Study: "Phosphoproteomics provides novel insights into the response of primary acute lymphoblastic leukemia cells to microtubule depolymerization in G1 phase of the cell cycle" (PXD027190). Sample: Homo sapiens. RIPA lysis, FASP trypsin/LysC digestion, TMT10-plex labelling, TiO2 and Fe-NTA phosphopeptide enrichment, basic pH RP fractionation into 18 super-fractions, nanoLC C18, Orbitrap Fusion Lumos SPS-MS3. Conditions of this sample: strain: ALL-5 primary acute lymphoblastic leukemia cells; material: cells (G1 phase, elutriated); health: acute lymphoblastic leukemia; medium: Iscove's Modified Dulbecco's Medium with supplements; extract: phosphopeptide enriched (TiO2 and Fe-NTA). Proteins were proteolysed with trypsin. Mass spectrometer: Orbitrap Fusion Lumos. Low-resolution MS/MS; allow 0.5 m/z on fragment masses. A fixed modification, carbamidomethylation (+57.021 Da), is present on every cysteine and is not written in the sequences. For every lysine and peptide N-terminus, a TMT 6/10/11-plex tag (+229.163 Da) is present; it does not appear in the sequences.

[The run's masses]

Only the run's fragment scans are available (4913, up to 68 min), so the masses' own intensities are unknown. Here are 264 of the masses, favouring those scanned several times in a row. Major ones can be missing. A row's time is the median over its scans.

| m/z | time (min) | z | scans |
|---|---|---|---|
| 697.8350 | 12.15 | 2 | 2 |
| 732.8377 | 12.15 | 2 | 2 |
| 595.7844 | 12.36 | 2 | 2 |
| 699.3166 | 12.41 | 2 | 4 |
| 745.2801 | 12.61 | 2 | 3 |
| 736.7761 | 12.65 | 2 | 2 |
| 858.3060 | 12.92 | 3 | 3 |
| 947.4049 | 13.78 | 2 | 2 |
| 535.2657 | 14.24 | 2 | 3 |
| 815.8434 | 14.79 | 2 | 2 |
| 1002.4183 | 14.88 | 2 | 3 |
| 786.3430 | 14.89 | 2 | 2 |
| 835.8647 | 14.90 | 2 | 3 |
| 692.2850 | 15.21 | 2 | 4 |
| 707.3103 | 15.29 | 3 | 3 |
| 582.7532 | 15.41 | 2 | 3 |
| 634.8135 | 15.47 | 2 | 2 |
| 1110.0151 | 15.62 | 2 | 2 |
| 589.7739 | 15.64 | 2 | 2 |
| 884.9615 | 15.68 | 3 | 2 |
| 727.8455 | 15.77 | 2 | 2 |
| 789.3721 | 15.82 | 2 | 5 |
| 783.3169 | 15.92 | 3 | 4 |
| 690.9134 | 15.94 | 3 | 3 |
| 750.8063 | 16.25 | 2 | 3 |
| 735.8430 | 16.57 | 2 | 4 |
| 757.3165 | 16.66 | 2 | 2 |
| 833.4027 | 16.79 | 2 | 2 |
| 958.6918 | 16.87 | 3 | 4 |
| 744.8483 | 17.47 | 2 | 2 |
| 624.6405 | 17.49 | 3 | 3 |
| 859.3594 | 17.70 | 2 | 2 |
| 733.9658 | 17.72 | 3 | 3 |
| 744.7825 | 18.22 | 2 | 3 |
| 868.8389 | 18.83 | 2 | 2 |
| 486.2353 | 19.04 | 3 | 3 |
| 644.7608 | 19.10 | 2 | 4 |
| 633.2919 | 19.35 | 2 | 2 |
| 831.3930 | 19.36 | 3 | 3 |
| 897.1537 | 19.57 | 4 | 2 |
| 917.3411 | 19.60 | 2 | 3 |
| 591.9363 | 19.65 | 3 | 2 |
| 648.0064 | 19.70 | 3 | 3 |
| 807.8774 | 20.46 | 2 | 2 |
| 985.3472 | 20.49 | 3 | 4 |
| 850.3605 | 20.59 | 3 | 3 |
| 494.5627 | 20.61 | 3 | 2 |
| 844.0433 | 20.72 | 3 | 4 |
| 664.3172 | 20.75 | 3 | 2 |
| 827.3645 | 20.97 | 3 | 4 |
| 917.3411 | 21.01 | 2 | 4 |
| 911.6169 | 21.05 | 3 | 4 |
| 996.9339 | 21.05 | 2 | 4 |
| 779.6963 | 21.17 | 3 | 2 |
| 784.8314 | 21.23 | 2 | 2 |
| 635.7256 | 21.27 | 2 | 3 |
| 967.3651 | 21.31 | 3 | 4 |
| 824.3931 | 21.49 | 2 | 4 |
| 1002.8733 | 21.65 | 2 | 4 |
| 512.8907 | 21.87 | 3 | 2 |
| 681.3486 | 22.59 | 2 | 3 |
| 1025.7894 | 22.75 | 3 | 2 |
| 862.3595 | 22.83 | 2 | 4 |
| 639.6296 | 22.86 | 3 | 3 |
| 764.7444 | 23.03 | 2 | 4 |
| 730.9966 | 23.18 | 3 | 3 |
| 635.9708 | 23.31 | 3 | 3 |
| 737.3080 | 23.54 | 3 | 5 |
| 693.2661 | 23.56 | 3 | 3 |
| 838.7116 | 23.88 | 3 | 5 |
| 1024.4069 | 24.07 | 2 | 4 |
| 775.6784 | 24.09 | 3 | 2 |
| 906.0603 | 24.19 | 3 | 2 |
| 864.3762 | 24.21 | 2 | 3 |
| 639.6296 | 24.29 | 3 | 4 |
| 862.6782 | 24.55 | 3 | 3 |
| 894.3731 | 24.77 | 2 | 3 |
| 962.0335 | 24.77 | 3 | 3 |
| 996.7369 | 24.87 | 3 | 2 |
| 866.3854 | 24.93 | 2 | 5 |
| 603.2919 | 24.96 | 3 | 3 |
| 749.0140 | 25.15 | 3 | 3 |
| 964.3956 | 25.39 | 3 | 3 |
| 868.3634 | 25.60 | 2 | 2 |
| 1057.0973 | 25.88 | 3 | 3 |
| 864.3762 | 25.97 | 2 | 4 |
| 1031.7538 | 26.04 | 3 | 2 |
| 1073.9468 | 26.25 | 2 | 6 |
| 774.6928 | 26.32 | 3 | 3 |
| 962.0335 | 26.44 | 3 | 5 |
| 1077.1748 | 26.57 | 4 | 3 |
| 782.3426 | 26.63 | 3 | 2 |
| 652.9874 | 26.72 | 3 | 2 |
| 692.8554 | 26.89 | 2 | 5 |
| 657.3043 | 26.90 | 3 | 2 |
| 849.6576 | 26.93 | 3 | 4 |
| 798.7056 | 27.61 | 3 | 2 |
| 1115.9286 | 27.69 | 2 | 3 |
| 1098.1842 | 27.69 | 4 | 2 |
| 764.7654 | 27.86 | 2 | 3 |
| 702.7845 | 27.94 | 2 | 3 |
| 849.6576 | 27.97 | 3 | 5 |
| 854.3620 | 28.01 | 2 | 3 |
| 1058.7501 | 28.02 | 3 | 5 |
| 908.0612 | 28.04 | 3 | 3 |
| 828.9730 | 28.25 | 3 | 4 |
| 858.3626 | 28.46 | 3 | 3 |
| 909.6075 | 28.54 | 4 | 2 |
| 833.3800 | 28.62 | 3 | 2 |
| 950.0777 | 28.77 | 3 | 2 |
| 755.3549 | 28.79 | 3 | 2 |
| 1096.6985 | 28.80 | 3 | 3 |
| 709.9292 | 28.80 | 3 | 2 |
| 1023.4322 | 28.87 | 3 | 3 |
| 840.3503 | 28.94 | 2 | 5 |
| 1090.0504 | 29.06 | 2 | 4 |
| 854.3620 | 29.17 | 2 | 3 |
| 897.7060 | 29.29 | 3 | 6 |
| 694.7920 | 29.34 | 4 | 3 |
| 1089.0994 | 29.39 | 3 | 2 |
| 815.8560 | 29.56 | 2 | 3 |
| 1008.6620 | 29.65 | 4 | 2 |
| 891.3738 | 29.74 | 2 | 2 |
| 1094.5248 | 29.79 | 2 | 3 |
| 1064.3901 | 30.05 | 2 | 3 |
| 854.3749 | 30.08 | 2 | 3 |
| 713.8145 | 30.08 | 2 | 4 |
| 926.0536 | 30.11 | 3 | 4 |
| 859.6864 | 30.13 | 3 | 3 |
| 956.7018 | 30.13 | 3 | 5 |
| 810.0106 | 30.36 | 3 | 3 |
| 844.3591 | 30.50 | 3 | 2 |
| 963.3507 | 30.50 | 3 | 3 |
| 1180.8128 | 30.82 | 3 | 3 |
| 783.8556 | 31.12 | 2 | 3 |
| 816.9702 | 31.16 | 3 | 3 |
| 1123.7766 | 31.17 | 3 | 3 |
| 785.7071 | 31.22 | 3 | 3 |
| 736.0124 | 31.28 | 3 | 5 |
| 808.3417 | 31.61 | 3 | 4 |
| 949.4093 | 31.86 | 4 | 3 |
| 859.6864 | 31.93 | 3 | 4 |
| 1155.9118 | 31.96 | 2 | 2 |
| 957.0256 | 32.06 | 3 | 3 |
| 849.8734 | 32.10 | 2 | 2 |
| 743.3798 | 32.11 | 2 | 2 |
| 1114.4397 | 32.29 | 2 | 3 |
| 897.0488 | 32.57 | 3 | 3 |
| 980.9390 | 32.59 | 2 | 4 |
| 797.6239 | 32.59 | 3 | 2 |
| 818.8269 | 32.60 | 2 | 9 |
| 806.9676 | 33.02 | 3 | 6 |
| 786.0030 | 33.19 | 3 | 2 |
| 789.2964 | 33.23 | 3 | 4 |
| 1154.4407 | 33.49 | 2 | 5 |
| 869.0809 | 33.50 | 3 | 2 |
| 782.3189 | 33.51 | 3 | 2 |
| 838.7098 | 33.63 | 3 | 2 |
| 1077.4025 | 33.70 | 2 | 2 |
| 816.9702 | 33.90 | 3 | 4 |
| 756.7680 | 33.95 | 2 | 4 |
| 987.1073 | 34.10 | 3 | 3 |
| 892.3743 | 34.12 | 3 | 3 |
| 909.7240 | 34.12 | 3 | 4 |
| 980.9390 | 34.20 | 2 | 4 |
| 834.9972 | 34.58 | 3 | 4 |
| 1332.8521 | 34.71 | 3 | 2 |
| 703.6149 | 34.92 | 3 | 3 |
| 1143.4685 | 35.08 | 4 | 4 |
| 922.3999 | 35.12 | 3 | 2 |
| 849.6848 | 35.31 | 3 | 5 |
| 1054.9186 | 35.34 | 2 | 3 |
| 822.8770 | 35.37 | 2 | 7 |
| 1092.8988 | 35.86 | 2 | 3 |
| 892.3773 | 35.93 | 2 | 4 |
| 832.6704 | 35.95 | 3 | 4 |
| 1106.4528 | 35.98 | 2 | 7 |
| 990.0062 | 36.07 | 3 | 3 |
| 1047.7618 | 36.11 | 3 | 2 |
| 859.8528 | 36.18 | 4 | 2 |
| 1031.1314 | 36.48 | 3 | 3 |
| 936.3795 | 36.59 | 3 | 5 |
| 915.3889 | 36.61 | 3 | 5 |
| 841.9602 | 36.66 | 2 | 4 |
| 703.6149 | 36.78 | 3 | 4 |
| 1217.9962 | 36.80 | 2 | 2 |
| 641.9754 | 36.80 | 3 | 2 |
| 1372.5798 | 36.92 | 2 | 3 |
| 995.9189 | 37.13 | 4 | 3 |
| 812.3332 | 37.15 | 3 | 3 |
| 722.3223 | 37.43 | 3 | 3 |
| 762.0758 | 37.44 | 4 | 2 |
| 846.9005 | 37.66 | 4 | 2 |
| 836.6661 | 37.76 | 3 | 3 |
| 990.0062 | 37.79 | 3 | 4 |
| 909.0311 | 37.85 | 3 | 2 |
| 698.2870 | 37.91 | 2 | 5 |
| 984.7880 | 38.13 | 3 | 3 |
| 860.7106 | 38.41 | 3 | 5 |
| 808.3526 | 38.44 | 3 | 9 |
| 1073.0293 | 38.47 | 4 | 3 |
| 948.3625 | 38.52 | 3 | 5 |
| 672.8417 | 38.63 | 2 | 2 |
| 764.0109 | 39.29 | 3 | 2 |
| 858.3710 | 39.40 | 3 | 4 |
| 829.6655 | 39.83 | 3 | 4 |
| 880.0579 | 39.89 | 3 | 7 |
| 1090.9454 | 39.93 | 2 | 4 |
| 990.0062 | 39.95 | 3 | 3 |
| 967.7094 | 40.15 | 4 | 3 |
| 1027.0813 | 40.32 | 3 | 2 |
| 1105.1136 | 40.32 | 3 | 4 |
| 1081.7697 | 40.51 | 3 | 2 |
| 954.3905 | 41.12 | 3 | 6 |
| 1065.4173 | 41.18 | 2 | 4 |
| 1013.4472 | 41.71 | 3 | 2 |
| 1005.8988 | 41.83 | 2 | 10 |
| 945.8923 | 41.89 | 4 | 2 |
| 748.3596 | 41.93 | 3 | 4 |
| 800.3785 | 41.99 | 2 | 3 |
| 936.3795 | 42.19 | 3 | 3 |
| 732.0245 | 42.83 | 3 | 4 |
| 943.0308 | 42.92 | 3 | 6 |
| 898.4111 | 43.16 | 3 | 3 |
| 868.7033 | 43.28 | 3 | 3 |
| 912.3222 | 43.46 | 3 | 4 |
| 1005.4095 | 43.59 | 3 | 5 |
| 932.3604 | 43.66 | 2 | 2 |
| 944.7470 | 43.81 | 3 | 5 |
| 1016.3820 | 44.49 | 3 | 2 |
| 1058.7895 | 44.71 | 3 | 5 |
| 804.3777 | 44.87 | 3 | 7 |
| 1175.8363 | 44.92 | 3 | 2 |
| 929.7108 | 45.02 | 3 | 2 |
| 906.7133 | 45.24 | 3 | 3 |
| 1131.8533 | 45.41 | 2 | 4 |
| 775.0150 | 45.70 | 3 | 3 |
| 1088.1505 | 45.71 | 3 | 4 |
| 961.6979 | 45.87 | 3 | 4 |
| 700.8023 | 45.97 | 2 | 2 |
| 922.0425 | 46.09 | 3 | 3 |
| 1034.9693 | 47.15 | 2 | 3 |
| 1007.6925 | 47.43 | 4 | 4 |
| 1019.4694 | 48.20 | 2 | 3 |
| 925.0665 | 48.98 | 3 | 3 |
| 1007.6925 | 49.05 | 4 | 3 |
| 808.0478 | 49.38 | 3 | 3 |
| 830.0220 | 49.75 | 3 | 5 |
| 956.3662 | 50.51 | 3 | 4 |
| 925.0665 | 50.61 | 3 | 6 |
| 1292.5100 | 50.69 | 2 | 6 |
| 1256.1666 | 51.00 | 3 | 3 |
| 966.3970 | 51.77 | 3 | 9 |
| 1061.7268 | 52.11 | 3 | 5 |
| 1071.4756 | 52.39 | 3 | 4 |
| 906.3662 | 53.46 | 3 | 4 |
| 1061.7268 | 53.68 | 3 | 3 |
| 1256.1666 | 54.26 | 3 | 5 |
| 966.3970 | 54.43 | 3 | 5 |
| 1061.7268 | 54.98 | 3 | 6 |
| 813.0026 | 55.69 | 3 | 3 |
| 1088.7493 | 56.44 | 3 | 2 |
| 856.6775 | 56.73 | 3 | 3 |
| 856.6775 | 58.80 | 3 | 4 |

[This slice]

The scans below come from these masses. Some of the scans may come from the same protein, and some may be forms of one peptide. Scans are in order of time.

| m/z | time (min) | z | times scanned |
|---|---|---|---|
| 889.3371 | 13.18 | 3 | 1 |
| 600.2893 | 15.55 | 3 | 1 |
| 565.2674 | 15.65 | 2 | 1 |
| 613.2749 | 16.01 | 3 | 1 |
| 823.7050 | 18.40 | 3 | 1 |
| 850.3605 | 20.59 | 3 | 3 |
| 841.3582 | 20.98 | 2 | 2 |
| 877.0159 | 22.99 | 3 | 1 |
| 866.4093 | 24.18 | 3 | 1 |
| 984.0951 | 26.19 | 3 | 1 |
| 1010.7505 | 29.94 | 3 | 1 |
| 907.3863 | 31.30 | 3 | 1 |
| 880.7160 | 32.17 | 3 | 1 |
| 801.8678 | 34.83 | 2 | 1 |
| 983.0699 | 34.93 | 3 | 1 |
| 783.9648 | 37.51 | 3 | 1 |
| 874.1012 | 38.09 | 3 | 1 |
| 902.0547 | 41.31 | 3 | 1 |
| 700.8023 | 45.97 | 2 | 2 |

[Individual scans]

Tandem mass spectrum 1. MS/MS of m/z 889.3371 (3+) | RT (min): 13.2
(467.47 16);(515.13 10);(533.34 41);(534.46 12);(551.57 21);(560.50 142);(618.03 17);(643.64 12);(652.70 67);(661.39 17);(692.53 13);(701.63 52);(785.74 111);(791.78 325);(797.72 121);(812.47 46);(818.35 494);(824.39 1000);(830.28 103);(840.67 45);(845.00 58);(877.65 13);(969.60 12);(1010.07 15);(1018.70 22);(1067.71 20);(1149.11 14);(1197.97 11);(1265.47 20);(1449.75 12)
Peak labels: 533.34 (y5), 560.50 (y10(2+)), 830.28 (b4-18), 818.35 (b13-98(2+)), 1018.70 (b16-98(2+)), 534.46 (y5 isotope)
What it could be:
1. RQS[+79.9663]S[+79.9663]SS[+79.9663]AGDSDGEREDSAAER: very weak, 10%
2. RQS[+79.9663]SS[+79.9663]S[+79.9663]AGDSDGEREDSAAER: very weak, 10%
3. RQS[+79.9663]S[+79.9663]S[+79.9663]SAGDSDGEREDSAAER: very weak, 10%
4. RQSS[+79.9663]S[+79.9663]S[+79.9663]AGDSDGEREDSAAER: very weak, 10%
Source protein: N-alpha-acetyltransferase 38, NatC auxiliary subunit (NAA38, Q9BRA0), if the peptide is right

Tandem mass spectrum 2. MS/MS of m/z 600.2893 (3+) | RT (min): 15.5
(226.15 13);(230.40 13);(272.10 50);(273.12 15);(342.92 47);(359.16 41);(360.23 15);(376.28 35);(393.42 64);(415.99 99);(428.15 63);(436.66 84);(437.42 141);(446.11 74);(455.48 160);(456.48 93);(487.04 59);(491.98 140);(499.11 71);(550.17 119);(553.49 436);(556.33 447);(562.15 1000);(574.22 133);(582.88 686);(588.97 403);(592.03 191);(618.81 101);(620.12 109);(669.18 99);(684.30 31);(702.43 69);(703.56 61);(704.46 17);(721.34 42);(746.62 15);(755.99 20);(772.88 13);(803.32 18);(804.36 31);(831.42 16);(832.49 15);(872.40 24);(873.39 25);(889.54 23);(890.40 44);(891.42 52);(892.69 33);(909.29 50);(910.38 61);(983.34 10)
Peak labels: 272.10 (y2 +PR), 359.16 (y3 +S), 909.29 (y8), 455.48 (y8(2+)), 487.04 (b3 +ASV), 574.22 (b4 +S), 702.43 (b5 +Q), 803.32 (b6 +T), 890.40 (b7 +S), 428.15 (y4-98), 556.33 (b4-18), 872.40 (b7-18), 873.39 (b7-17), 436.66 (b7-18(2+))
What it could be:
1. ASVSQTSPQSAS[+79.9663]SPR: weak, 45%
2. ASVSQTSPQS[+79.9663]ASSPR: very weak, 35%
3. ASVSQTSPQSASS[+79.9663]PR: very weak, 20%
Source protein: RB1-inducible coiled-coil protein 1 (RB1CC1, Q8TDY2)

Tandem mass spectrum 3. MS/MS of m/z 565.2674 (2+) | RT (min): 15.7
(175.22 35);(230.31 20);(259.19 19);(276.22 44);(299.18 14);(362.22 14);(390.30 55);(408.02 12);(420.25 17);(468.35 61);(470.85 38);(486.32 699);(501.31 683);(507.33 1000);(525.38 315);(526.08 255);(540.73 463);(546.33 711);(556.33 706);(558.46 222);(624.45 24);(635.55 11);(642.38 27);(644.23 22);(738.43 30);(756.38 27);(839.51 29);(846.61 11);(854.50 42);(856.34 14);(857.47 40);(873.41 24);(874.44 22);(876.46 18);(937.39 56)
Peak labels: 175.22 (y1 +R), 276.22 (y2 +T), 486.32 (y4 +PL), 390.30 (b1 +C), 644.23 (b3 +SS[+79.9663]), 854.50 (b5 +PL), 468.35 (y4-18), 642.38 (y6-98), 546.33 (b3-98), 756.38 (b5-98), 857.47 (b6-98), 937.39 (b6-18), 556.33 (precursor-18(2+))
What it could be:
1. CSS[+79.9663]PLTR: strong, 95%
2. CS[+79.9663]SPLTR: very weak, 5%
Source protein: PHD finger protein 20-like protein 1 (PHF20L1, A8MW92)

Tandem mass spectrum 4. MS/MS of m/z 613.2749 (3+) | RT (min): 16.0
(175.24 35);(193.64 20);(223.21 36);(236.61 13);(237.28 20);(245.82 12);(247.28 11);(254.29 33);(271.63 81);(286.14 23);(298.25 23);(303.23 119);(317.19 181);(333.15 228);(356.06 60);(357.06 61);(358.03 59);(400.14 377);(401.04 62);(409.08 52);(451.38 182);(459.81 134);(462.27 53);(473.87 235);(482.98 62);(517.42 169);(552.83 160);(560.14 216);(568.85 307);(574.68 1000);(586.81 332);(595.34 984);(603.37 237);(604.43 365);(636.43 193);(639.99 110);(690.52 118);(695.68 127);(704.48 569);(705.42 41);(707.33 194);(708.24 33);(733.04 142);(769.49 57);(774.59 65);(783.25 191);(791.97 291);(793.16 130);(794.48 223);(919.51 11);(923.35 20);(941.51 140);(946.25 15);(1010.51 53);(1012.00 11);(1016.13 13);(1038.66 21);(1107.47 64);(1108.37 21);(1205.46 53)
Peak labels: 175.24 (y1 +R), 333.15 (y3 +GT), 462.27 (y4 +E), 636.43 (y6 +SS), 707.33 (y7 +A), 794.48 (y8 +S), 941.51 (y9 +F), 1205.46 (y11 +PS[+79.9663]), 603.37 (y11(2+)), 193.64 (b1(2+) +R), 237.28 (b2(2+) +S), 317.19 (b3(2+) +C), 1010.51 (y10-98), 1107.47 (y11-98), 400.14 (b5-98(2+)), 473.87 (b6-98(2+)), 517.42 (b7-98(2+)), 552.83 (b8-98(2+)), 639.99 (b10-98(2+)), 704.48 (b11-98(2+)), 733.04 (b12-98(2+)), 783.25 (b13-98(2+)), 708.24 (y7 isotope)
What it could be:
1. RSCPS[+79.9663]FSASSEGTR: strong, 95%
2. RSCPSFS[+79.9663]ASSEGTR: very weak, 5%
Source protein: Deoxycytidine kinase (DCK, P27707)

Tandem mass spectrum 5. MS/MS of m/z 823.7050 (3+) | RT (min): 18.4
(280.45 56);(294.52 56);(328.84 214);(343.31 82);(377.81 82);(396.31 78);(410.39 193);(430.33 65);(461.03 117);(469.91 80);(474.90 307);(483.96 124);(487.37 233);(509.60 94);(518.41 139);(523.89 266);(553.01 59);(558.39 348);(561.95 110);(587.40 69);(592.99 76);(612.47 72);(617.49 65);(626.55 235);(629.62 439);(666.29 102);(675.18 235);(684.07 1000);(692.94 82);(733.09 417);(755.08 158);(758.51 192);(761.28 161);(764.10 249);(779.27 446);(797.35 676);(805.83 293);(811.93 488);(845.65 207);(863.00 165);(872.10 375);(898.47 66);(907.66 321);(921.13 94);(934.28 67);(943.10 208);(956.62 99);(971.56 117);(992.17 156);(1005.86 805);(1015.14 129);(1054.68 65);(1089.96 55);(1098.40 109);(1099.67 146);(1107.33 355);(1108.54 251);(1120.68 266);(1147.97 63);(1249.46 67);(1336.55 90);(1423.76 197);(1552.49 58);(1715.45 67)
Peak labels: 343.31 (y3 +PAR), 430.33 (y4 +S), 487.37 (y5 +G), 558.39 (y6 +A), 629.62 (y7 +A), 758.51 (y8 +E), 845.65 (y9 +S), 1005.86 (y10 +C), 1120.68 (y11 +D), 1249.46 (y12 +E), 1336.55 (y13 +S), 1423.76 (y14 +S), 587.40 (b1 +K), 294.52 (b1(2+)), 377.81 (b2(2+) +S[+79.9663]), 523.89 (b4(2+) +YE), 733.09 (b8(2+)), 921.13 (b11(2+) +CSE), 956.62 (b12(2+) +A), 992.17 (b13(2+) +A), 612.47 (y7-17), 328.84 (b2-98(2+)), 410.39 (b3-98(2+)), 474.90 (b4-98(2+)), 518.41 (b5-98(2+)), 561.95 (b6-98(2+)), 626.55 (b7-98(2+)), 684.07 (b8-98(2+)), 764.10 (b9-98(2+)), 872.10 (b11-98(2+)), 907.66 (b12-98(2+)), 943.10 (b13-98(2+)), 971.56 (b14-98(2+)), 1015.14 (b15-98(2+))
What it could be:
1. KS[+79.9663]YESSEDCSEAAGSPAR: very strong, 99%
Source protein: RNA demethylase ALKBH5 (ALKBH5, Q6P6C2)

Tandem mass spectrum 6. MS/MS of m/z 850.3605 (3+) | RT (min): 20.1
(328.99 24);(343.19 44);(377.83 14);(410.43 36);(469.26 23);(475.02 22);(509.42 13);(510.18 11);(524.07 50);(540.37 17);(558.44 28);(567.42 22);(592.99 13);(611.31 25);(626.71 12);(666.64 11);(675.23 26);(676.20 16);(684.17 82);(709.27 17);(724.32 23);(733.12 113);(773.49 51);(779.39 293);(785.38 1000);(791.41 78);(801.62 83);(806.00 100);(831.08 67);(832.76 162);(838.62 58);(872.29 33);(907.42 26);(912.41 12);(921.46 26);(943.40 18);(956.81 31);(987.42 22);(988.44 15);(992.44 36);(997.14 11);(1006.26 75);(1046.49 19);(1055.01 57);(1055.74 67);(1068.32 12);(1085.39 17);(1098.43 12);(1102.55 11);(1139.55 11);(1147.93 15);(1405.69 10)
Against scan 5, the neutral mass is about 79.97 Da heavier. Recurring here: scan 5's b4(2+), b8(2+) and y3. Moved by the same mass: that scan's y10 to 1085.39.
Peak labels: 343.19 (y3 +PAR), 1085.39 (y10), 524.07 (b4(2+)), 675.23 (b7(2+) +SSE), 733.12 (b8(2+) +D), 469.26 (y5-98), 540.37 (y6-98), 611.31 (y7-98), 987.42 (y10-98), 1102.55 (y11-98), 328.99 (b2-98(2+)), 410.43 (b3-98(2+)), 475.02 (b4-98(2+)), 684.17 (b8-98(2+)), 872.29 (b11-98(2+)), 1055.01 (b15-98(2+)), 988.44 (y10-98 isotope)
What it could be:
1. KS[+79.9663]YESSEDCSEAAGS[+79.9663]PAR: strong, 95%
Source protein: RNA demethylase ALKBH5 (ALKBH5, Q6P6C2)

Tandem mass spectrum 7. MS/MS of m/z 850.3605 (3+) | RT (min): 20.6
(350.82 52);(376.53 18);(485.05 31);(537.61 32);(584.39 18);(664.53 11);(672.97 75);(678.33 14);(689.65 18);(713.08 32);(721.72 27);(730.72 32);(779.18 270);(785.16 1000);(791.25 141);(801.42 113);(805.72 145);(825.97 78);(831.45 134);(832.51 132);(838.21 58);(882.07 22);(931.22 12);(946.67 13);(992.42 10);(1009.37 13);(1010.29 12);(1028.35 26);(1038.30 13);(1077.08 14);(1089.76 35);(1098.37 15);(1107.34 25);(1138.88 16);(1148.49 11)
Peak labels: 350.82 (y4(2+)), 485.05 (y8-98(2+)), 672.97 (y11-98(2+)), 730.72 (y12-98(2+)), 882.07 (y15-98(2+)), 1028.35 (y17-98(2+)), 1089.76 (b7-18)
What it could be:
1. S[+79.9663]YESSEDCSEAAGS[+79.9663]PARK: moderate, 65%
2. SY[+79.9663]ESSEDCSEAAGS[+79.9663]PARK: very weak, 15%
3. SYES[+79.9663]SEDCSEAAGS[+79.9663]PARK: very weak, 10%
Source protein: RNA demethylase ALKBH5 (ALKBH5, Q6P6C2)

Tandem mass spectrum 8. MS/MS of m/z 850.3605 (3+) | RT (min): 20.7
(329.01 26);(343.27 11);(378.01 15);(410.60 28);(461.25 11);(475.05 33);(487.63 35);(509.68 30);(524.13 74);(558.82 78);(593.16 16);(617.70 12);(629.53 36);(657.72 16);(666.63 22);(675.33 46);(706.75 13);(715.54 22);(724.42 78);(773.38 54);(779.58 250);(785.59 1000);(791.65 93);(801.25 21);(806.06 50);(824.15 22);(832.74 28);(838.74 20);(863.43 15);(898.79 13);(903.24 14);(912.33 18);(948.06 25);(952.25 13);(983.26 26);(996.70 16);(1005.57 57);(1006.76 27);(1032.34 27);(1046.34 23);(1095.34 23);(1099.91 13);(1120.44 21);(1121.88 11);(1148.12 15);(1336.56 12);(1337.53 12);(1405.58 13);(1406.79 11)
Compared with scan 5, the neutral mass is about 79.97 Da heavier. Recurring here: scan 5's b4(2+), y5, y7, y10 and y11. Moved by the same mass, divided by the ion's charge: that scan's b13(2+) to 1032.34.
Peak labels: 487.63 (y5), 629.53 (y7 +AA), 1005.57 (y10 +CSE), 1120.44 (y11 +D), 524.13 (b4(2+)), 715.54 (b7(2+) +S[+79.9663]SE), 1032.34 (b13(2+)), 329.01 (b2-98(2+)), 410.60 (b3-98(2+)), 475.05 (b4-98(2+)), 666.63 (b7-98(2+)), 983.26 (b13-98(2+)), 1006.76 (y10 isotope)
What it could be:
1. KS[+79.9663]YES[+79.9663]SEDCSEAAGSPAR: moderate, 70%
2. KS[+79.9663]YESS[+79.9663]EDCSEAAGSPAR: very weak, 15%
3. KSY[+79.9663]ES[+79.9663]SEDCSEAAGSPAR: very weak, 5%
Source protein: RNA demethylase ALKBH5 (ALKBH5, Q6P6C2)

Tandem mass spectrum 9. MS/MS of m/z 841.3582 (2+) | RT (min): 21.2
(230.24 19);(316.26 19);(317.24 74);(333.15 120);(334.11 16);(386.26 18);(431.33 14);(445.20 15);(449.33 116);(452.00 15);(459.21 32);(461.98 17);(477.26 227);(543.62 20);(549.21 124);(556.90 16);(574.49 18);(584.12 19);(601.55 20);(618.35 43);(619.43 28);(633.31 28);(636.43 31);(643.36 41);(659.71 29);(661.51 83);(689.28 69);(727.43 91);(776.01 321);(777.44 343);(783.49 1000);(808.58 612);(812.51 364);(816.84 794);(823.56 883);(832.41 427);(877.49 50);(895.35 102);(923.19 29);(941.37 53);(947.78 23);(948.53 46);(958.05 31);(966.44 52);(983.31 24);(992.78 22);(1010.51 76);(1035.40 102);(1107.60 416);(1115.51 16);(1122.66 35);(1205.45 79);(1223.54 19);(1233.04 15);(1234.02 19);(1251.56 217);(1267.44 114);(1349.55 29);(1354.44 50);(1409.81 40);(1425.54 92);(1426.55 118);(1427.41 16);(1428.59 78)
Peak labels: 333.15 (y3 +GTR), 549.21 (y5 +SE), 1205.45 (y11), 317.24 (b1 +S), 477.26 (b2 +C), 661.51 (b4 +PS), 808.58 (b5 +F), 895.35 (b6 +S), 966.44 (b7 +A), 1349.55 (b10 +S[+79.9663]SE), 618.35 (y6-98), 689.28 (y7-98), 1010.51 (y10-98), 1107.60 (y11-98), 1267.44 (y12-98), 459.21 (b2-18), 643.36 (b4-18), 877.49 (b6-18), 948.53 (b7-18), 1035.40 (b8-98), 1122.66 (b9-98), 1251.56 (b10-98), 1409.81 (b12-98), 449.33 (a2), 633.31 (a4), 832.41 (precursor-18(2+))
What it could be:
1. SCPSFSAS[+79.9663]SEGTR: strong, 90%
2. SCPSFS[+79.9663]ASSEGTR: very weak, 5%
Source protein: Deoxycytidine kinase (DCK, P27707)

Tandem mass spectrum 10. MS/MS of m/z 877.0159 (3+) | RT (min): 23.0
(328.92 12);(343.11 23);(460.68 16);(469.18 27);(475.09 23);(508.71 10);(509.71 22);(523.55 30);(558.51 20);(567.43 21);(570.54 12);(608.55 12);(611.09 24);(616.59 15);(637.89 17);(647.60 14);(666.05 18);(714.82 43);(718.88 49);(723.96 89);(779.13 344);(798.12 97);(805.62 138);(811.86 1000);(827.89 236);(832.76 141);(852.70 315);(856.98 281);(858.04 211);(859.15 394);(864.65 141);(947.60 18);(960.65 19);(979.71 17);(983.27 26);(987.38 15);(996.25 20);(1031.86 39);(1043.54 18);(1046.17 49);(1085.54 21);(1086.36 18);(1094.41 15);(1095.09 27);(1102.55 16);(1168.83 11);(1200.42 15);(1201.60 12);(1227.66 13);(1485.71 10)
Peak labels: 343.11 (y3 +PAR), 856.98 (y15(2+)), 1046.17 (b4), 523.55 (b4(2+)), 852.70 (b9(2+)), 1031.86 (b13(2+)), 469.18 (y5-98), 611.09 (y7-98), 475.09 (b4-98(2+)), 723.96 (b8-98(2+)), 983.27 (b13-98(2+)), 1095.09 (b15-98(2+))
What it could be:
1. KS[+79.9663]YES[+79.9663]SEDCSEAAGS[+79.9663]PAR: moderate, 65%
2. KS[+79.9663]YESS[+79.9663]EDCSEAAGS[+79.9663]PAR: very weak, 20%
3. KSY[+79.9663]ES[+79.9663]SEDCSEAAGS[+79.9663]PAR: very weak, 5%
Source protein: RNA demethylase ALKBH5 (ALKBH5, Q6P6C2)

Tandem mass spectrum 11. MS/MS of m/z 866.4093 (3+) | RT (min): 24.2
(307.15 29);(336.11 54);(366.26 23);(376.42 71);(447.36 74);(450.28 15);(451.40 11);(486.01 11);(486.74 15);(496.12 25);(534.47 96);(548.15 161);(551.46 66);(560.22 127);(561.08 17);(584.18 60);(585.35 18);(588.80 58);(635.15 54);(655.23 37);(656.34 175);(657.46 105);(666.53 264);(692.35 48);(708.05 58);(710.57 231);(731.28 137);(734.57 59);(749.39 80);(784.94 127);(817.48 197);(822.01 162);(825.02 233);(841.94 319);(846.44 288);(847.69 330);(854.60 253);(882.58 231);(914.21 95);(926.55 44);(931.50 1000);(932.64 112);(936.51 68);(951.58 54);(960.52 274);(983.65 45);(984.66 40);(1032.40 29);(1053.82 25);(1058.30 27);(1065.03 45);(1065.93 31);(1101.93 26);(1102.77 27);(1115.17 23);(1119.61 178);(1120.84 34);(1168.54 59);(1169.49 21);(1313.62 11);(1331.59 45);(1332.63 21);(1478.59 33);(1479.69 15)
Peak labels: 376.42 (y1 +K), 447.36 (y2 +A), 534.47 (y3 +S), 692.35 (y5 +GT), 749.39 (y6 +G), 951.58 (y8 +DS), 1119.61 (y10 +PA), 560.22 (y10(2+)), 1331.59 (y12 +PD), 666.53 (y12(2+)), 926.55 (y17(2+)), 931.50 (b7), 1478.59 (b12), 708.05 (y13-98(2+)), 784.94 (y15-98(2+)), 825.02 (y15-18(2+)), 1168.54 (b10-98), 932.64 (b7 isotope), 1169.49 (b10-98 isotope), 1332.63 (y12 isotope), 1479.69 (b12 isotope)
What it could be:
1. SLSDNGQPGT[+79.9663]PDPADSGGTSAK: very strong, 98%
Source protein: Small subunit processome component 20 homolog (UTP20, O75691)

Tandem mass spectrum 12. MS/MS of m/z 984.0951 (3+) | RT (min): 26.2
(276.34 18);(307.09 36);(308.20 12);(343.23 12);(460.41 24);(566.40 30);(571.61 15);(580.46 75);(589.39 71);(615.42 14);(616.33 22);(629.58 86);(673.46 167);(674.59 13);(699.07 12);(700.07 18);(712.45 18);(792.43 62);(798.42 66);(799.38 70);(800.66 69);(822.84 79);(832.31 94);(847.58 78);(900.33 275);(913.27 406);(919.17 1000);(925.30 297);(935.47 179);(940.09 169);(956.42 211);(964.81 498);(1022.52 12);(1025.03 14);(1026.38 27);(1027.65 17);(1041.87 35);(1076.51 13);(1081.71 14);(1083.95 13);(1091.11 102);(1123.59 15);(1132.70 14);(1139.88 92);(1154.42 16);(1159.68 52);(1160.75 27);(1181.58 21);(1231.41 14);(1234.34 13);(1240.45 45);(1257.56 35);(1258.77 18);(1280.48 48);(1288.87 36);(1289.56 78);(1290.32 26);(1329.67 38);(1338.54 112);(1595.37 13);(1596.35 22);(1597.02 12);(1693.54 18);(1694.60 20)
Peak labels: 616.33 (y5), 673.46 (y6 +G), 956.42 (y9 +PGE), 847.58 (y16(2+)), 964.81 (y18(2+) +PH), 1181.58 (y22(2+)), 460.41 (b2 +TE), 589.39 (b3 +E), 799.38 (b5 +PL), 1257.56 (b9), 629.58 (b9(2+)), 1139.88 (b19(2+)), 1280.48 (b22(2+) +GPQ), 1338.54 (b23(2+) +D), 925.30 (b7-98), 1022.52 (b8-98), 1159.68 (b9-98), 580.46 (b9-98(2+)), 1026.38 (b18-98(2+)), 1289.56 (b23-98(2+)), 674.59 (y6 isotope), 1160.75 (b9-98 isotope)
What it could be:
1. TEEPLGS[+79.9663]PHPSGTVES[+79.9663]PGEGPQDTR: very strong, 98%
Source protein: Zinc finger protein 446 (ZNF446, Q9NWS9)

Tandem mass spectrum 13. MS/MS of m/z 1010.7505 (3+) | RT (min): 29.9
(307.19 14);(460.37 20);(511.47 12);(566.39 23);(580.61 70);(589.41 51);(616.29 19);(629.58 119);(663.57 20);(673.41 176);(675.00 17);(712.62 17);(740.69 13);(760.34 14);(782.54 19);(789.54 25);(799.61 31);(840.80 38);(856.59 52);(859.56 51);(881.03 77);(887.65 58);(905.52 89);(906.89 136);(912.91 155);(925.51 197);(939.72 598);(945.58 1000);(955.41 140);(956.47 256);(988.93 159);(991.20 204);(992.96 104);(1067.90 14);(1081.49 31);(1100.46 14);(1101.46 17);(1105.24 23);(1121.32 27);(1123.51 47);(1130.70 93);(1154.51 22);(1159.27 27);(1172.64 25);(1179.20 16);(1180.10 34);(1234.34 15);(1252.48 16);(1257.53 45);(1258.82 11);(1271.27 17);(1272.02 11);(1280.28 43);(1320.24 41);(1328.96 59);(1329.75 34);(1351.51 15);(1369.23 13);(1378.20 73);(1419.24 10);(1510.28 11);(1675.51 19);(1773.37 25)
Relative to scan 12, this peptide measures about 79.97 Da heavier. Shared peaks include that scan's b3, b5, b9, b9(2+), y6 and y9. Shifted by that mass, divided by the ion's charge: scan 12's b23(2+) to 1378.20, y16(2+) to 887.65.
Peak labels: 673.41 (y6), 859.56 (y8 +GE), 956.47 (y9 +P), 1123.51 (y10 +S[+79.9663]), 887.65 (y16(2+)), 589.41 (b3 +TEE), 799.61 (b5 +PL), 856.59 (b6 +G), 1257.53 (b9 +S[+79.9663]PH), 629.58 (b9(2+)), 1378.20 (b23(2+)), 1154.51 (y11-98), 906.89 (y17-98(2+)), 955.41 (y18-98(2+)), 1172.64 (y22-98(2+)), 925.51 (b7-98), 580.61 (b9-98(2+)), 881.03 (b14-18(2+)), 905.52 (b15-98(2+)), 945.58 (b15-18(2+)), 988.93 (b16-98(2+)), 1130.70 (b19-98(2+)), 1159.27 (b20-98(2+)), 1328.96 (b23-98(2+))
What it could be:
1. TEEPLGS[+79.9663]PHPS[+79.9663]GTVES[+79.9663]PGEGPQDTR: strong, 90%
2. TEEPLGS[+79.9663]PHPSGT[+79.9663]VES[+79.9663]PGEGPQDTR: very weak, 5%
Source protein: Zinc finger protein 446 (ZNF446, Q9NWS9)

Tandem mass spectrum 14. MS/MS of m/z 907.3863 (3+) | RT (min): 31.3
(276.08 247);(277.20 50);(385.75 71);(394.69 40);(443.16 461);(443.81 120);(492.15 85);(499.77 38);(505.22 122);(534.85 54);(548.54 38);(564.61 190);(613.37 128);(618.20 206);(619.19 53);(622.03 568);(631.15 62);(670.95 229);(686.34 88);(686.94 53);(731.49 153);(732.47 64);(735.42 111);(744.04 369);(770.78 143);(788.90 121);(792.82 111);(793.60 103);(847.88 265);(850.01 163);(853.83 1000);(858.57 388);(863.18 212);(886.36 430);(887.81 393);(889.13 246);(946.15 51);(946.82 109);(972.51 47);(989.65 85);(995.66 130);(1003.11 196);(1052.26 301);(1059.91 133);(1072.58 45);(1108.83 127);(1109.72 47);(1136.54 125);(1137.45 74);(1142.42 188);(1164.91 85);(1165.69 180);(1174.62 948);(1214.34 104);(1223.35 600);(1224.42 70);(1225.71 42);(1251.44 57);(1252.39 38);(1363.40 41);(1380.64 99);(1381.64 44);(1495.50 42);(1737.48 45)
Peak labels: 276.08 (y2 +TR), 505.22 (y4 +ND), 618.20 (y5 +L), 731.49 (y6 +L), 1136.54 (y9 +M[+15.9949]EE), 1251.44 (y10 +D), 1380.64 (y11 +E), 1495.50 (y12 +D), 1737.48 (y14 +IE), 492.15 (b6(2+)), 548.54 (b7(2+) +I), 613.37 (b8(2+) +E), 670.95 (b9(2+) +D), 735.42 (b10(2+) +E), 792.82 (b11(2+) +D), 995.66 (b14(2+) +M[+15.9949]EE), 1052.26 (b15(2+) +L), 1108.83 (b16(2+) +L), 1165.69 (b17(2+) +N), 1223.35 (b18(2+) +D), 972.51 (y8-17), 385.75 (b5-98(2+)), 443.16 (b6-98(2+)), 499.77 (b7-98(2+)), 564.61 (b8-98(2+)), 622.03 (b9-98(2+)), 686.34 (b10-98(2+)), 744.04 (b11-98(2+)), 946.82 (b14-98(2+)), 1003.11 (b15-98(2+)), 1059.91 (b16-98(2+)), 989.65 (y8 or y17-98(2+)), 1214.34 (b18-18(2+) or b18-17(2+)), 619.19 (y5 isotope), 732.47 (y6 isotope), 1137.45 (y9 isotope), 1252.39 (y10 isotope), 1381.64 (y11 isotope)
What it could be:
1. REEGS[+79.9663]DIEDEDM[+15.9949]EELLNDTR: very strong, 99%
Source protein: ATP-dependent RNA helicase DDX55 (DDX55, Q8NHQ9)

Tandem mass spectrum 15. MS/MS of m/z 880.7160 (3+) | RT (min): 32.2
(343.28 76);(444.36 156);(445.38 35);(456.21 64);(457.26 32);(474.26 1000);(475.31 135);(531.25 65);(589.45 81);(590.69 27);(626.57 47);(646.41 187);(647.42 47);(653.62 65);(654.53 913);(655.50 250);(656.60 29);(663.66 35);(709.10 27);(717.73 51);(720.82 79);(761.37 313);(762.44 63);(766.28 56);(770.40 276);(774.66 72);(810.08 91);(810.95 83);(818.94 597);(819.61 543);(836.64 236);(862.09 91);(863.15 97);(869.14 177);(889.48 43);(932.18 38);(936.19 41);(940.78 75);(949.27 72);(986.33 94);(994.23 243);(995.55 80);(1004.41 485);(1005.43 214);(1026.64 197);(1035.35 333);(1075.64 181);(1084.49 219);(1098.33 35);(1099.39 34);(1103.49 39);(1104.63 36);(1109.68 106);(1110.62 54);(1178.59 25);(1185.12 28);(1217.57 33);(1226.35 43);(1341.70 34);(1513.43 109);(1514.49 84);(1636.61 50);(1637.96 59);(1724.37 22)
Peak labels: 474.26 (y4), 589.45 (y5 +D), 646.41 (y6 +G), 761.37 (y7 +D), 889.48 (y8 +Q), 1004.41 (y9 +D), 1103.49 (y10 +V), 1217.57 (y11 +N), 766.28 (y13(2+) +S[+79.9663]M[+15.9949]), 994.23 (y17(2+)), 343.28 (b1 +L), 444.36 (b2 +T), 654.53 (b4 +PL), 995.55 (b7 +PED), 1109.68 (b8 +N), 818.94 (b12(2+)), 1026.64 (b16(2+)), 456.21 (y4-18), 1178.59 (b9-98), 663.66 (b10-98(2+)), 810.08 (b12-18(2+)), 949.27 (b15-98(2+)), 1035.35 (b17-98(2+)), 626.57 (a4), 475.31 (y4 isotope), 647.42 (y6 isotope), 655.50 (b4 isotope), 762.44 (y7 isotope), 1005.43 (y9 isotope), 1110.62 (b8 isotope)
What it could be:
1. LTPLPEDNS[+79.9663]M[+15.9949]NVDQDGDPSDR: very strong, 99%
Source protein: DNA-dependent protein kinase catalytic subunit (PRKDC, P78527)

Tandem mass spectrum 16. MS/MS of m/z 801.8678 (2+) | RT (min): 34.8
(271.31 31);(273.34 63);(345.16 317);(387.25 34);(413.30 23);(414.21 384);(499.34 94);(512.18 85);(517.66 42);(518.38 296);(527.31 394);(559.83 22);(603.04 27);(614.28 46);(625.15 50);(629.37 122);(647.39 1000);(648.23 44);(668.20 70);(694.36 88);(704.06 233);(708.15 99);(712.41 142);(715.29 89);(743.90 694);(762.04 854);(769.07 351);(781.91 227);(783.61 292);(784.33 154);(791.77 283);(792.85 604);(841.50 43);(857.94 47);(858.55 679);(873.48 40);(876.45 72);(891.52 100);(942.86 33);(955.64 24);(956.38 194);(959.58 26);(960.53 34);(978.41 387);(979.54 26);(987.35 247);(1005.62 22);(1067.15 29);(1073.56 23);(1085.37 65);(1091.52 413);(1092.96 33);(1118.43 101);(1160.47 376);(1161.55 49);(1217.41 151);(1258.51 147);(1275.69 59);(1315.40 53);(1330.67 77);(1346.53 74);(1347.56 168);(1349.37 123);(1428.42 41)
Peak labels: 387.25 (y3 +VLR), 518.38 (y4 +M), 647.39 (y5 +E), 891.52 (y7 +ED), 978.41 (y8 +S), 1091.52 (y9 +I), 1258.51 (y10 +S[+79.9663]), 345.16 (b1 +D), 512.18 (b2 +S[+79.9663]), 625.15 (b3 +I), 712.41 (b4 +S), 956.38 (b6 +ED), 1085.37 (b7 +E), 1315.40 (b9 +MV), 629.37 (y5-18), 873.48 (y7-18), 960.53 (y8-18), 1073.56 (y9-18), 1160.47 (y10-98), 414.21 (b2-98), 527.31 (b3-98), 614.28 (b4-98), 694.36 (b4-18), 987.35 (b7-98), 1118.43 (b8-98), 1217.41 (b9-98), 1330.67 (b10-98), 792.85 (precursor-18(2+)), 648.23 (y5 isotope), 979.54 (y8 isotope), 1161.55 (y10-98 isotope)
What it could be:
1. DS[+79.9663]ISEDEMVLR: very strong, 99%
Source protein: WD and tetratricopeptide repeats protein 1 (WDTC1, Q8N5D0)

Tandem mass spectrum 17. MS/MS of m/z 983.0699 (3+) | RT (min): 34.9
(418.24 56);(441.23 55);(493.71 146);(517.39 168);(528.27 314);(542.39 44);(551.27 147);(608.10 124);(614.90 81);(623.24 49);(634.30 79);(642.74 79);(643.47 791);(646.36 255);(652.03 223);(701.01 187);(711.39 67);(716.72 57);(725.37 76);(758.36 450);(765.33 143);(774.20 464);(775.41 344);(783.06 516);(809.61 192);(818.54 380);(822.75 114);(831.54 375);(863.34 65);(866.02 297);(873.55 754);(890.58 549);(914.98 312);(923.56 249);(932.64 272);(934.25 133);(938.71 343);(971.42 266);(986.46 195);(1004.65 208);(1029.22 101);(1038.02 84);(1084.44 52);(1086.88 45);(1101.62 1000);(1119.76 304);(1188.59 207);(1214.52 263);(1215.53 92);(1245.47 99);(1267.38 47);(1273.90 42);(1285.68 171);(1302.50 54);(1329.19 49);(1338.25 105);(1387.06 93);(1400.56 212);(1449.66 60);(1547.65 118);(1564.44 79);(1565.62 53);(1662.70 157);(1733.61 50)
Peak labels: 441.23 (y3 +HER), 528.27 (y4 +S), 643.47 (y5 +D), 758.36 (y6 +D), 873.55 (y7 +D), 986.46 (y8 +L), 493.71 (y8(2+)), 1101.62 (y9 +D), 551.27 (y9(2+)), 1214.52 (y10 +L), 608.10 (y10(2+)), 1285.68 (y11 +A), 701.01 (y12(2+) +D), 831.54 (y15(2+) +GGF), 914.98 (y16(2+) +S[+79.9663]), 418.24 (b2 +ST), 517.39 (b3 +V), 646.36 (b4 +E), 890.58 (b6 +ED), 1004.65 (b7 +N), 1119.76 (b8 +D), 1662.70 (b13), 1733.61 (b14 +A), 1387.06 (b23(2+)), 1084.44 (y9-17), 866.02 (y16-98(2+)), 923.56 (y17-98(2+)), 1188.59 (b9-98), 1302.50 (b11-98), 652.03 (b11-98(2+)), 1449.66 (b12-98), 783.06 (b13-98(2+)), 818.54 (b14-98(2+)), 932.64 (b16-98(2+)), 1273.90 (b22-98(2+)), 1338.25 (b23-98(2+)), 765.33 (b12-18(2+) or y13-18(2+)), 774.20 (b12(2+) or y13(2+)), 1029.22 (b17-18(2+) or y18(2+)), 1038.02 (b17(2+) or y19-98(2+)), 1245.47 (b10-98 or b21-18(2+)), 1400.56 (b11 or y12), 1547.65 (b12 or y13), 1215.53 (y10 isotope)
What it could be:
1. STVEEDNDS[+79.9663]GGFDALDLDDDSHER: very strong, 99%
Source protein: Caspase recruitment domain-containing protein 11 (CARD11, Q9BXL7)

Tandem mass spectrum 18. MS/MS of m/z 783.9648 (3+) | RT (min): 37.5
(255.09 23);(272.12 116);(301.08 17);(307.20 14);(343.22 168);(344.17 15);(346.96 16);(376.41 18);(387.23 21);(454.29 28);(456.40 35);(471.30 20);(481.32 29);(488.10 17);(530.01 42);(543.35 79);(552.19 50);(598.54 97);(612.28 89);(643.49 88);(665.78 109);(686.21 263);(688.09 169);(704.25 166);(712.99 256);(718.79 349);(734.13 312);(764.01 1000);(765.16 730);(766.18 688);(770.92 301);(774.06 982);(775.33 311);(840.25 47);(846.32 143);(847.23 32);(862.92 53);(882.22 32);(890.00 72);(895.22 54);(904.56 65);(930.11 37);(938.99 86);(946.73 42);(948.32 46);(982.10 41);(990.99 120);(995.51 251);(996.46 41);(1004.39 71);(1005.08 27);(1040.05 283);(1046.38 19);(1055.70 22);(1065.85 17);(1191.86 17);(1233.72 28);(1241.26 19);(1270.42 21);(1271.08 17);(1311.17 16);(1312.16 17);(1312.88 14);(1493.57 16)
Peak labels: -
What it could be: not identified

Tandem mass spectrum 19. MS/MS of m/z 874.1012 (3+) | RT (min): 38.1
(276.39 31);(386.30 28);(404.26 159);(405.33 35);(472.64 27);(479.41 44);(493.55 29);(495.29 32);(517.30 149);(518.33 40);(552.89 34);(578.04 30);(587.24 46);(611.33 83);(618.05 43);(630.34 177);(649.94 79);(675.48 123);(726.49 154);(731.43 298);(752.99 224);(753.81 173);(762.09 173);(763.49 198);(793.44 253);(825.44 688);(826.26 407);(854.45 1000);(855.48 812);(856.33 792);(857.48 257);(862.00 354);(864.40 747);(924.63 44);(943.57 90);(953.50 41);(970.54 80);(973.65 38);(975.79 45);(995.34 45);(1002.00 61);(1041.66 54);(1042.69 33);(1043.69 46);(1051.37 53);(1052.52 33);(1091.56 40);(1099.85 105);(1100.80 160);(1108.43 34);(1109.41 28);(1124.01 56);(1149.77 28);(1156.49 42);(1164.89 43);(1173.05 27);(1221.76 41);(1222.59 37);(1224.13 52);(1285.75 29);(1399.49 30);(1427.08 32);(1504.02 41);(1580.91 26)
Peak labels: 404.26 (y3 +QTR), 675.48 (y6 +GTL), 970.54 (y8 +S[+79.9663]Q), 1399.49 (y12), 630.34 (b4), 731.43 (b5 +T), 1221.76 (b9), 611.33 (b9(2+)), 726.49 (b11(2+) +ET), 825.44 (b13(2+) +QA), 973.65 (b15(2+) +S[+79.9663]Q), 1002.00 (b16(2+) +G), 1173.05 (b19(2+) +TLQ), 386.30 (y3-18), 943.57 (y9-98), 924.63 (b15-98(2+)), 1124.01 (b19-98(2+)), 517.30 (y4 or b3), 405.33 (y3 isotope), 1222.59 (b9 isotope)
What it could be:
1. STVLTPM[+15.9949]FVETQAS[+79.9663]QGTLQTR: strong, 90%
Source protein: DNA-dependent protein kinase catalytic subunit (PRKDC, P78527)

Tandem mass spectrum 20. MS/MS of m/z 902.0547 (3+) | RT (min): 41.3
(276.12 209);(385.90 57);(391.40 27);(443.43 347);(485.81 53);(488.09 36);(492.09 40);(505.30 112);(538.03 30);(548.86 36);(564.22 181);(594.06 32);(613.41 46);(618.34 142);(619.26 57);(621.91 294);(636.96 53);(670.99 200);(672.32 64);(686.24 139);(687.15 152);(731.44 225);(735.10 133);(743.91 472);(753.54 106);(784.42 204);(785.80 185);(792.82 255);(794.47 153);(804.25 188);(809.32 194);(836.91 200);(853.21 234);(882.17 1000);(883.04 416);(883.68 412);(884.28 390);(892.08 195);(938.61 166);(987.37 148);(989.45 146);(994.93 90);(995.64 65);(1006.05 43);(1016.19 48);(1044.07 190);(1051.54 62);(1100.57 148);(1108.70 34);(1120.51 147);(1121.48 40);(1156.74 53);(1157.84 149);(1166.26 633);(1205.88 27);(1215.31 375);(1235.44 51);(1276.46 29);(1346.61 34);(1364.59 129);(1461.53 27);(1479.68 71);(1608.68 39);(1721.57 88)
Relative to scan 14, the neutral mass is about 15.99 Da lighter. Recurring here: scan 14's b8(2+), b9(2+), b10(2+), b11(2+), y2, y4, y5 and y6. Shifted by that mass, divided by the ion's charge: that scan's b14(2+) to 987.37, b15(2+) to 1044.07, b16(2+) to 1100.57, b17(2+) to 1157.84, b18(2+) to 1215.31.
Peak labels: 276.12 (y2 +TR), 391.40 (y3 +D), 505.30 (y4 +N), 618.34 (y5 +L), 731.44 (y6 +L), 989.45 (y8 +EE), 1120.51 (y9 +M), 1235.44 (y10 +D), 1364.59 (y11 +E), 1479.68 (y12 +D), 1608.68 (y13 +E), 1721.57 (y14 +I), 492.09 (b6(2+)), 548.86 (b7(2+) +I), 613.41 (b8(2+) +E), 670.99 (b9(2+) +D), 735.10 (b10(2+) +E), 792.82 (b11(2+) +D), 987.37 (b14(2+) +MEE), 1044.07 (b15(2+) +L), 1100.57 (b16(2+) +L), 1157.84 (b17(2+) +N), 1215.31 (b18(2+) +D), 488.09 (y4-17), 1346.61 (y11-18), 1461.53 (y12-18), 385.90 (b5-98(2+)), 443.43 (b6-98(2+)), 564.22 (b8-98(2+)), 621.91 (b9-98(2+)), 686.24 (b10-98(2+)), 743.91 (b11-98(2+)), 809.32 (b12-98(2+)), 938.61 (b14-98(2+)), 994.93 (b15-98(2+)), 1051.54 (b16-98(2+)), 1108.70 (b17-98(2+)), 1166.26 (b18-98(2+)), 619.26 (y5 isotope), 1121.48 (y9 isotope)
What it could be:
1. REEGS[+79.9663]DIEDEDMEELLNDTR: very strong, 99%
Source protein: ATP-dependent RNA helicase DDX55 (DDX55, Q8NHQ9)

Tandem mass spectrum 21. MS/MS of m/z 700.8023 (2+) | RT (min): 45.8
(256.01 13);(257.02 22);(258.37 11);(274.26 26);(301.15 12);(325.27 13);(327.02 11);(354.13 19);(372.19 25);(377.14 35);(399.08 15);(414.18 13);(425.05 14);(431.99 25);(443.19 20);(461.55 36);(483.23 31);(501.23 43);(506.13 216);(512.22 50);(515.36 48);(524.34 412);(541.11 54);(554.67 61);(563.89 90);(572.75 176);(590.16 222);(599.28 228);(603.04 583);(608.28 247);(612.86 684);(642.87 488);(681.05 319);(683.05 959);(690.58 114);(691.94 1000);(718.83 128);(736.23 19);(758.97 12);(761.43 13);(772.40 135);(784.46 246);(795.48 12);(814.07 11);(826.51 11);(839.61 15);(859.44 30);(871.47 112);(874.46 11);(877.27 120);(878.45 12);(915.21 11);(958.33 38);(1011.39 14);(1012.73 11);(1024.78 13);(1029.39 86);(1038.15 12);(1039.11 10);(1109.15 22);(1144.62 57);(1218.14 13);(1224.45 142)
Peak labels: 257.02 (y2 +AS[+79.9663]), 372.19 (y3 +D), 443.19 (y4 +A), 877.27 (y8), 377.14 (b1 +F), 524.34 (b2 +F), 784.46 (b4 +PY), 871.47 (b5 +S), 1144.62 (b8 +SAD), 274.26 (y3-98), 512.22 (y5-18), 599.28 (y6-18), 859.44 (y8-18), 691.94 (precursor-18(2+)), 878.45 (y8 isotope)
What it could be:
1. FFPYSSADAS[+79.9663]: very strong, 99%
Source protein: Serine/threonine-protein kinase 10 (STK10, O94804)

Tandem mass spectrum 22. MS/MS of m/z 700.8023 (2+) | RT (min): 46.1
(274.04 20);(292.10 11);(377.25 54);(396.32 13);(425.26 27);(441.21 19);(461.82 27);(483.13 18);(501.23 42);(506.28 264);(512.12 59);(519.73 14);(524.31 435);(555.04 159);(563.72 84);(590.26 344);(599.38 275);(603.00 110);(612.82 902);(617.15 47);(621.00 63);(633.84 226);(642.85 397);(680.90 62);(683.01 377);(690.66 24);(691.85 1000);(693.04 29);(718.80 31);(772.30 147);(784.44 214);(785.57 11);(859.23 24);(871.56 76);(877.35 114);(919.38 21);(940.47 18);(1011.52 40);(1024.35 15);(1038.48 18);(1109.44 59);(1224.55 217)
Same precursor as scan 21 and at about the same time. A modification may sit on another residue here, which would move the fragments between the two sites. Recurring here: that scan's b1, b2, b4, b5 and y8.
Peak labels: 292.10 (y3 +DAS), 617.15 (y6 +SS[+79.9663]A), 877.35 (y8 +PY), 377.25 (b1 +F), 524.31 (b2 +F), 784.44 (b4 +PY), 871.56 (b5 +S), 1038.48 (b6 +S[+79.9663]), 1109.44 (b7 +A), 1224.55 (b8 +D), 512.12 (y5-18), 859.23 (y8-18), 506.28 (b2-18), 940.47 (b6-98), 1011.52 (b7-98), 691.85 (precursor-18(2+)), 785.57 (b4 isotope)
What it could be:
1. FFPYSS[+79.9663]ADAS: strong, 90%
2. FFPYS[+79.9663]SADAS: very weak, 10%
Source protein: Serine/threonine-protein kinase 10 (STK10, O94804)

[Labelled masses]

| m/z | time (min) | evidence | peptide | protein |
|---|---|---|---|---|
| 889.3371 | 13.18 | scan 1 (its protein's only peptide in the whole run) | RQS[+79.9663]S[+79.9663]SS[+79.9663]AGDSDGEREDSAAER (only a guess) | NAA38, if the peptide is right (rests on one peptide) |
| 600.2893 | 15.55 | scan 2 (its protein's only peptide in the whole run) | ASVSQTSPQSAS[+79.9663]SPR (site uncertain) | RB1CC1 (rests on one peptide) |
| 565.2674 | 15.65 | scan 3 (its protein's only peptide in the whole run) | CSS[+79.9663]PLTR (site uncertain) | PHF20L1 (rests on one peptide) |
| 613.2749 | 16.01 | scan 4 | RSCPS[+79.9663]FSASSEGTR (site uncertain) | DCK |
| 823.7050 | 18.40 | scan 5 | KS[+79.9663]YESSEDCSEAAGSPAR | ALKBH5 |
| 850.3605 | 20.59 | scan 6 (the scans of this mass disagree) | KS[+79.9663]YESSEDCSEAAGS[+79.9663]PAR | ALKBH5 |
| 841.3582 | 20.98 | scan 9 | SCPSFSAS[+79.9663]SEGTR (site uncertain) | DCK |
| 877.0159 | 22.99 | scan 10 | KS[+79.9663]YES[+79.9663]SEDCSEAAGS[+79.9663]PAR (site uncertain) | ALKBH5 |
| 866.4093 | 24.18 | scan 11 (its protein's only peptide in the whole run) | SLSDNGQPGT[+79.9663]PDPADSGGTSAK | UTP20 (rests on one peptide) |
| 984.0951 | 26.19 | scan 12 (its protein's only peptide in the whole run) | TEEPLGS[+79.9663]PHPSGTVES[+79.9663]PGEGPQDTR | ZNF446 (rests on one peptide) |
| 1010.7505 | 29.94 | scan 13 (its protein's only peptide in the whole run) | TEEPLGS[+79.9663]PHPS[+79.9663]GTVES[+79.9663]PGEGPQDTR (site uncertain) | ZNF446 (rests on one peptide) |
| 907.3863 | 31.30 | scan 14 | REEGS[+79.9663]DIEDEDM[+15.9949]EELLNDTR | DDX55 |
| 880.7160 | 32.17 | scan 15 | LTPLPEDNS[+79.9663]M[+15.9949]NVDQDGDPSDR | PRKDC |
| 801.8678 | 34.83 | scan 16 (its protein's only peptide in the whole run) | DS[+79.9663]ISEDEMVLR | WDTC1 (rests on one peptide) |
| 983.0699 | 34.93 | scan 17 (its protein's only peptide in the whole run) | STVEEDNDS[+79.9663]GGFDALDLDDDSHER | CARD11 (rests on one peptide) |
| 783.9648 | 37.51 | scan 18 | unlabelled | - |
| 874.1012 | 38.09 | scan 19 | STVLTPM[+15.9949]FVETQAS[+79.9663]QGTLQTR | PRKDC |
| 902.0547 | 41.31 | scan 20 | REEGS[+79.9663]DIEDEDMEELLNDTR | DDX55 |
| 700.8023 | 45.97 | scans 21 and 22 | FFPYSSADAS[+79.9663] | STK10 |

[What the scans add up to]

- Scans 4 and 9: 2 peptides of Deoxycytidine kinase (DCK, P27707). These scans cover residues 7-20 of its 260 residues.
- Scans 5, 6, 7, 8 and 10: 2 peptides of RNA demethylase ALKBH5 (ALKBH5, Q6P6C2). These scans cover residues 370-388 of its 394 residues.
- Scans 15 and 19: 2 peptides of DNA-dependent protein kinase catalytic subunit (PRKDC, P78527). These scans cover residues 2599-2619 and 3197-3217 of its 4128 residues.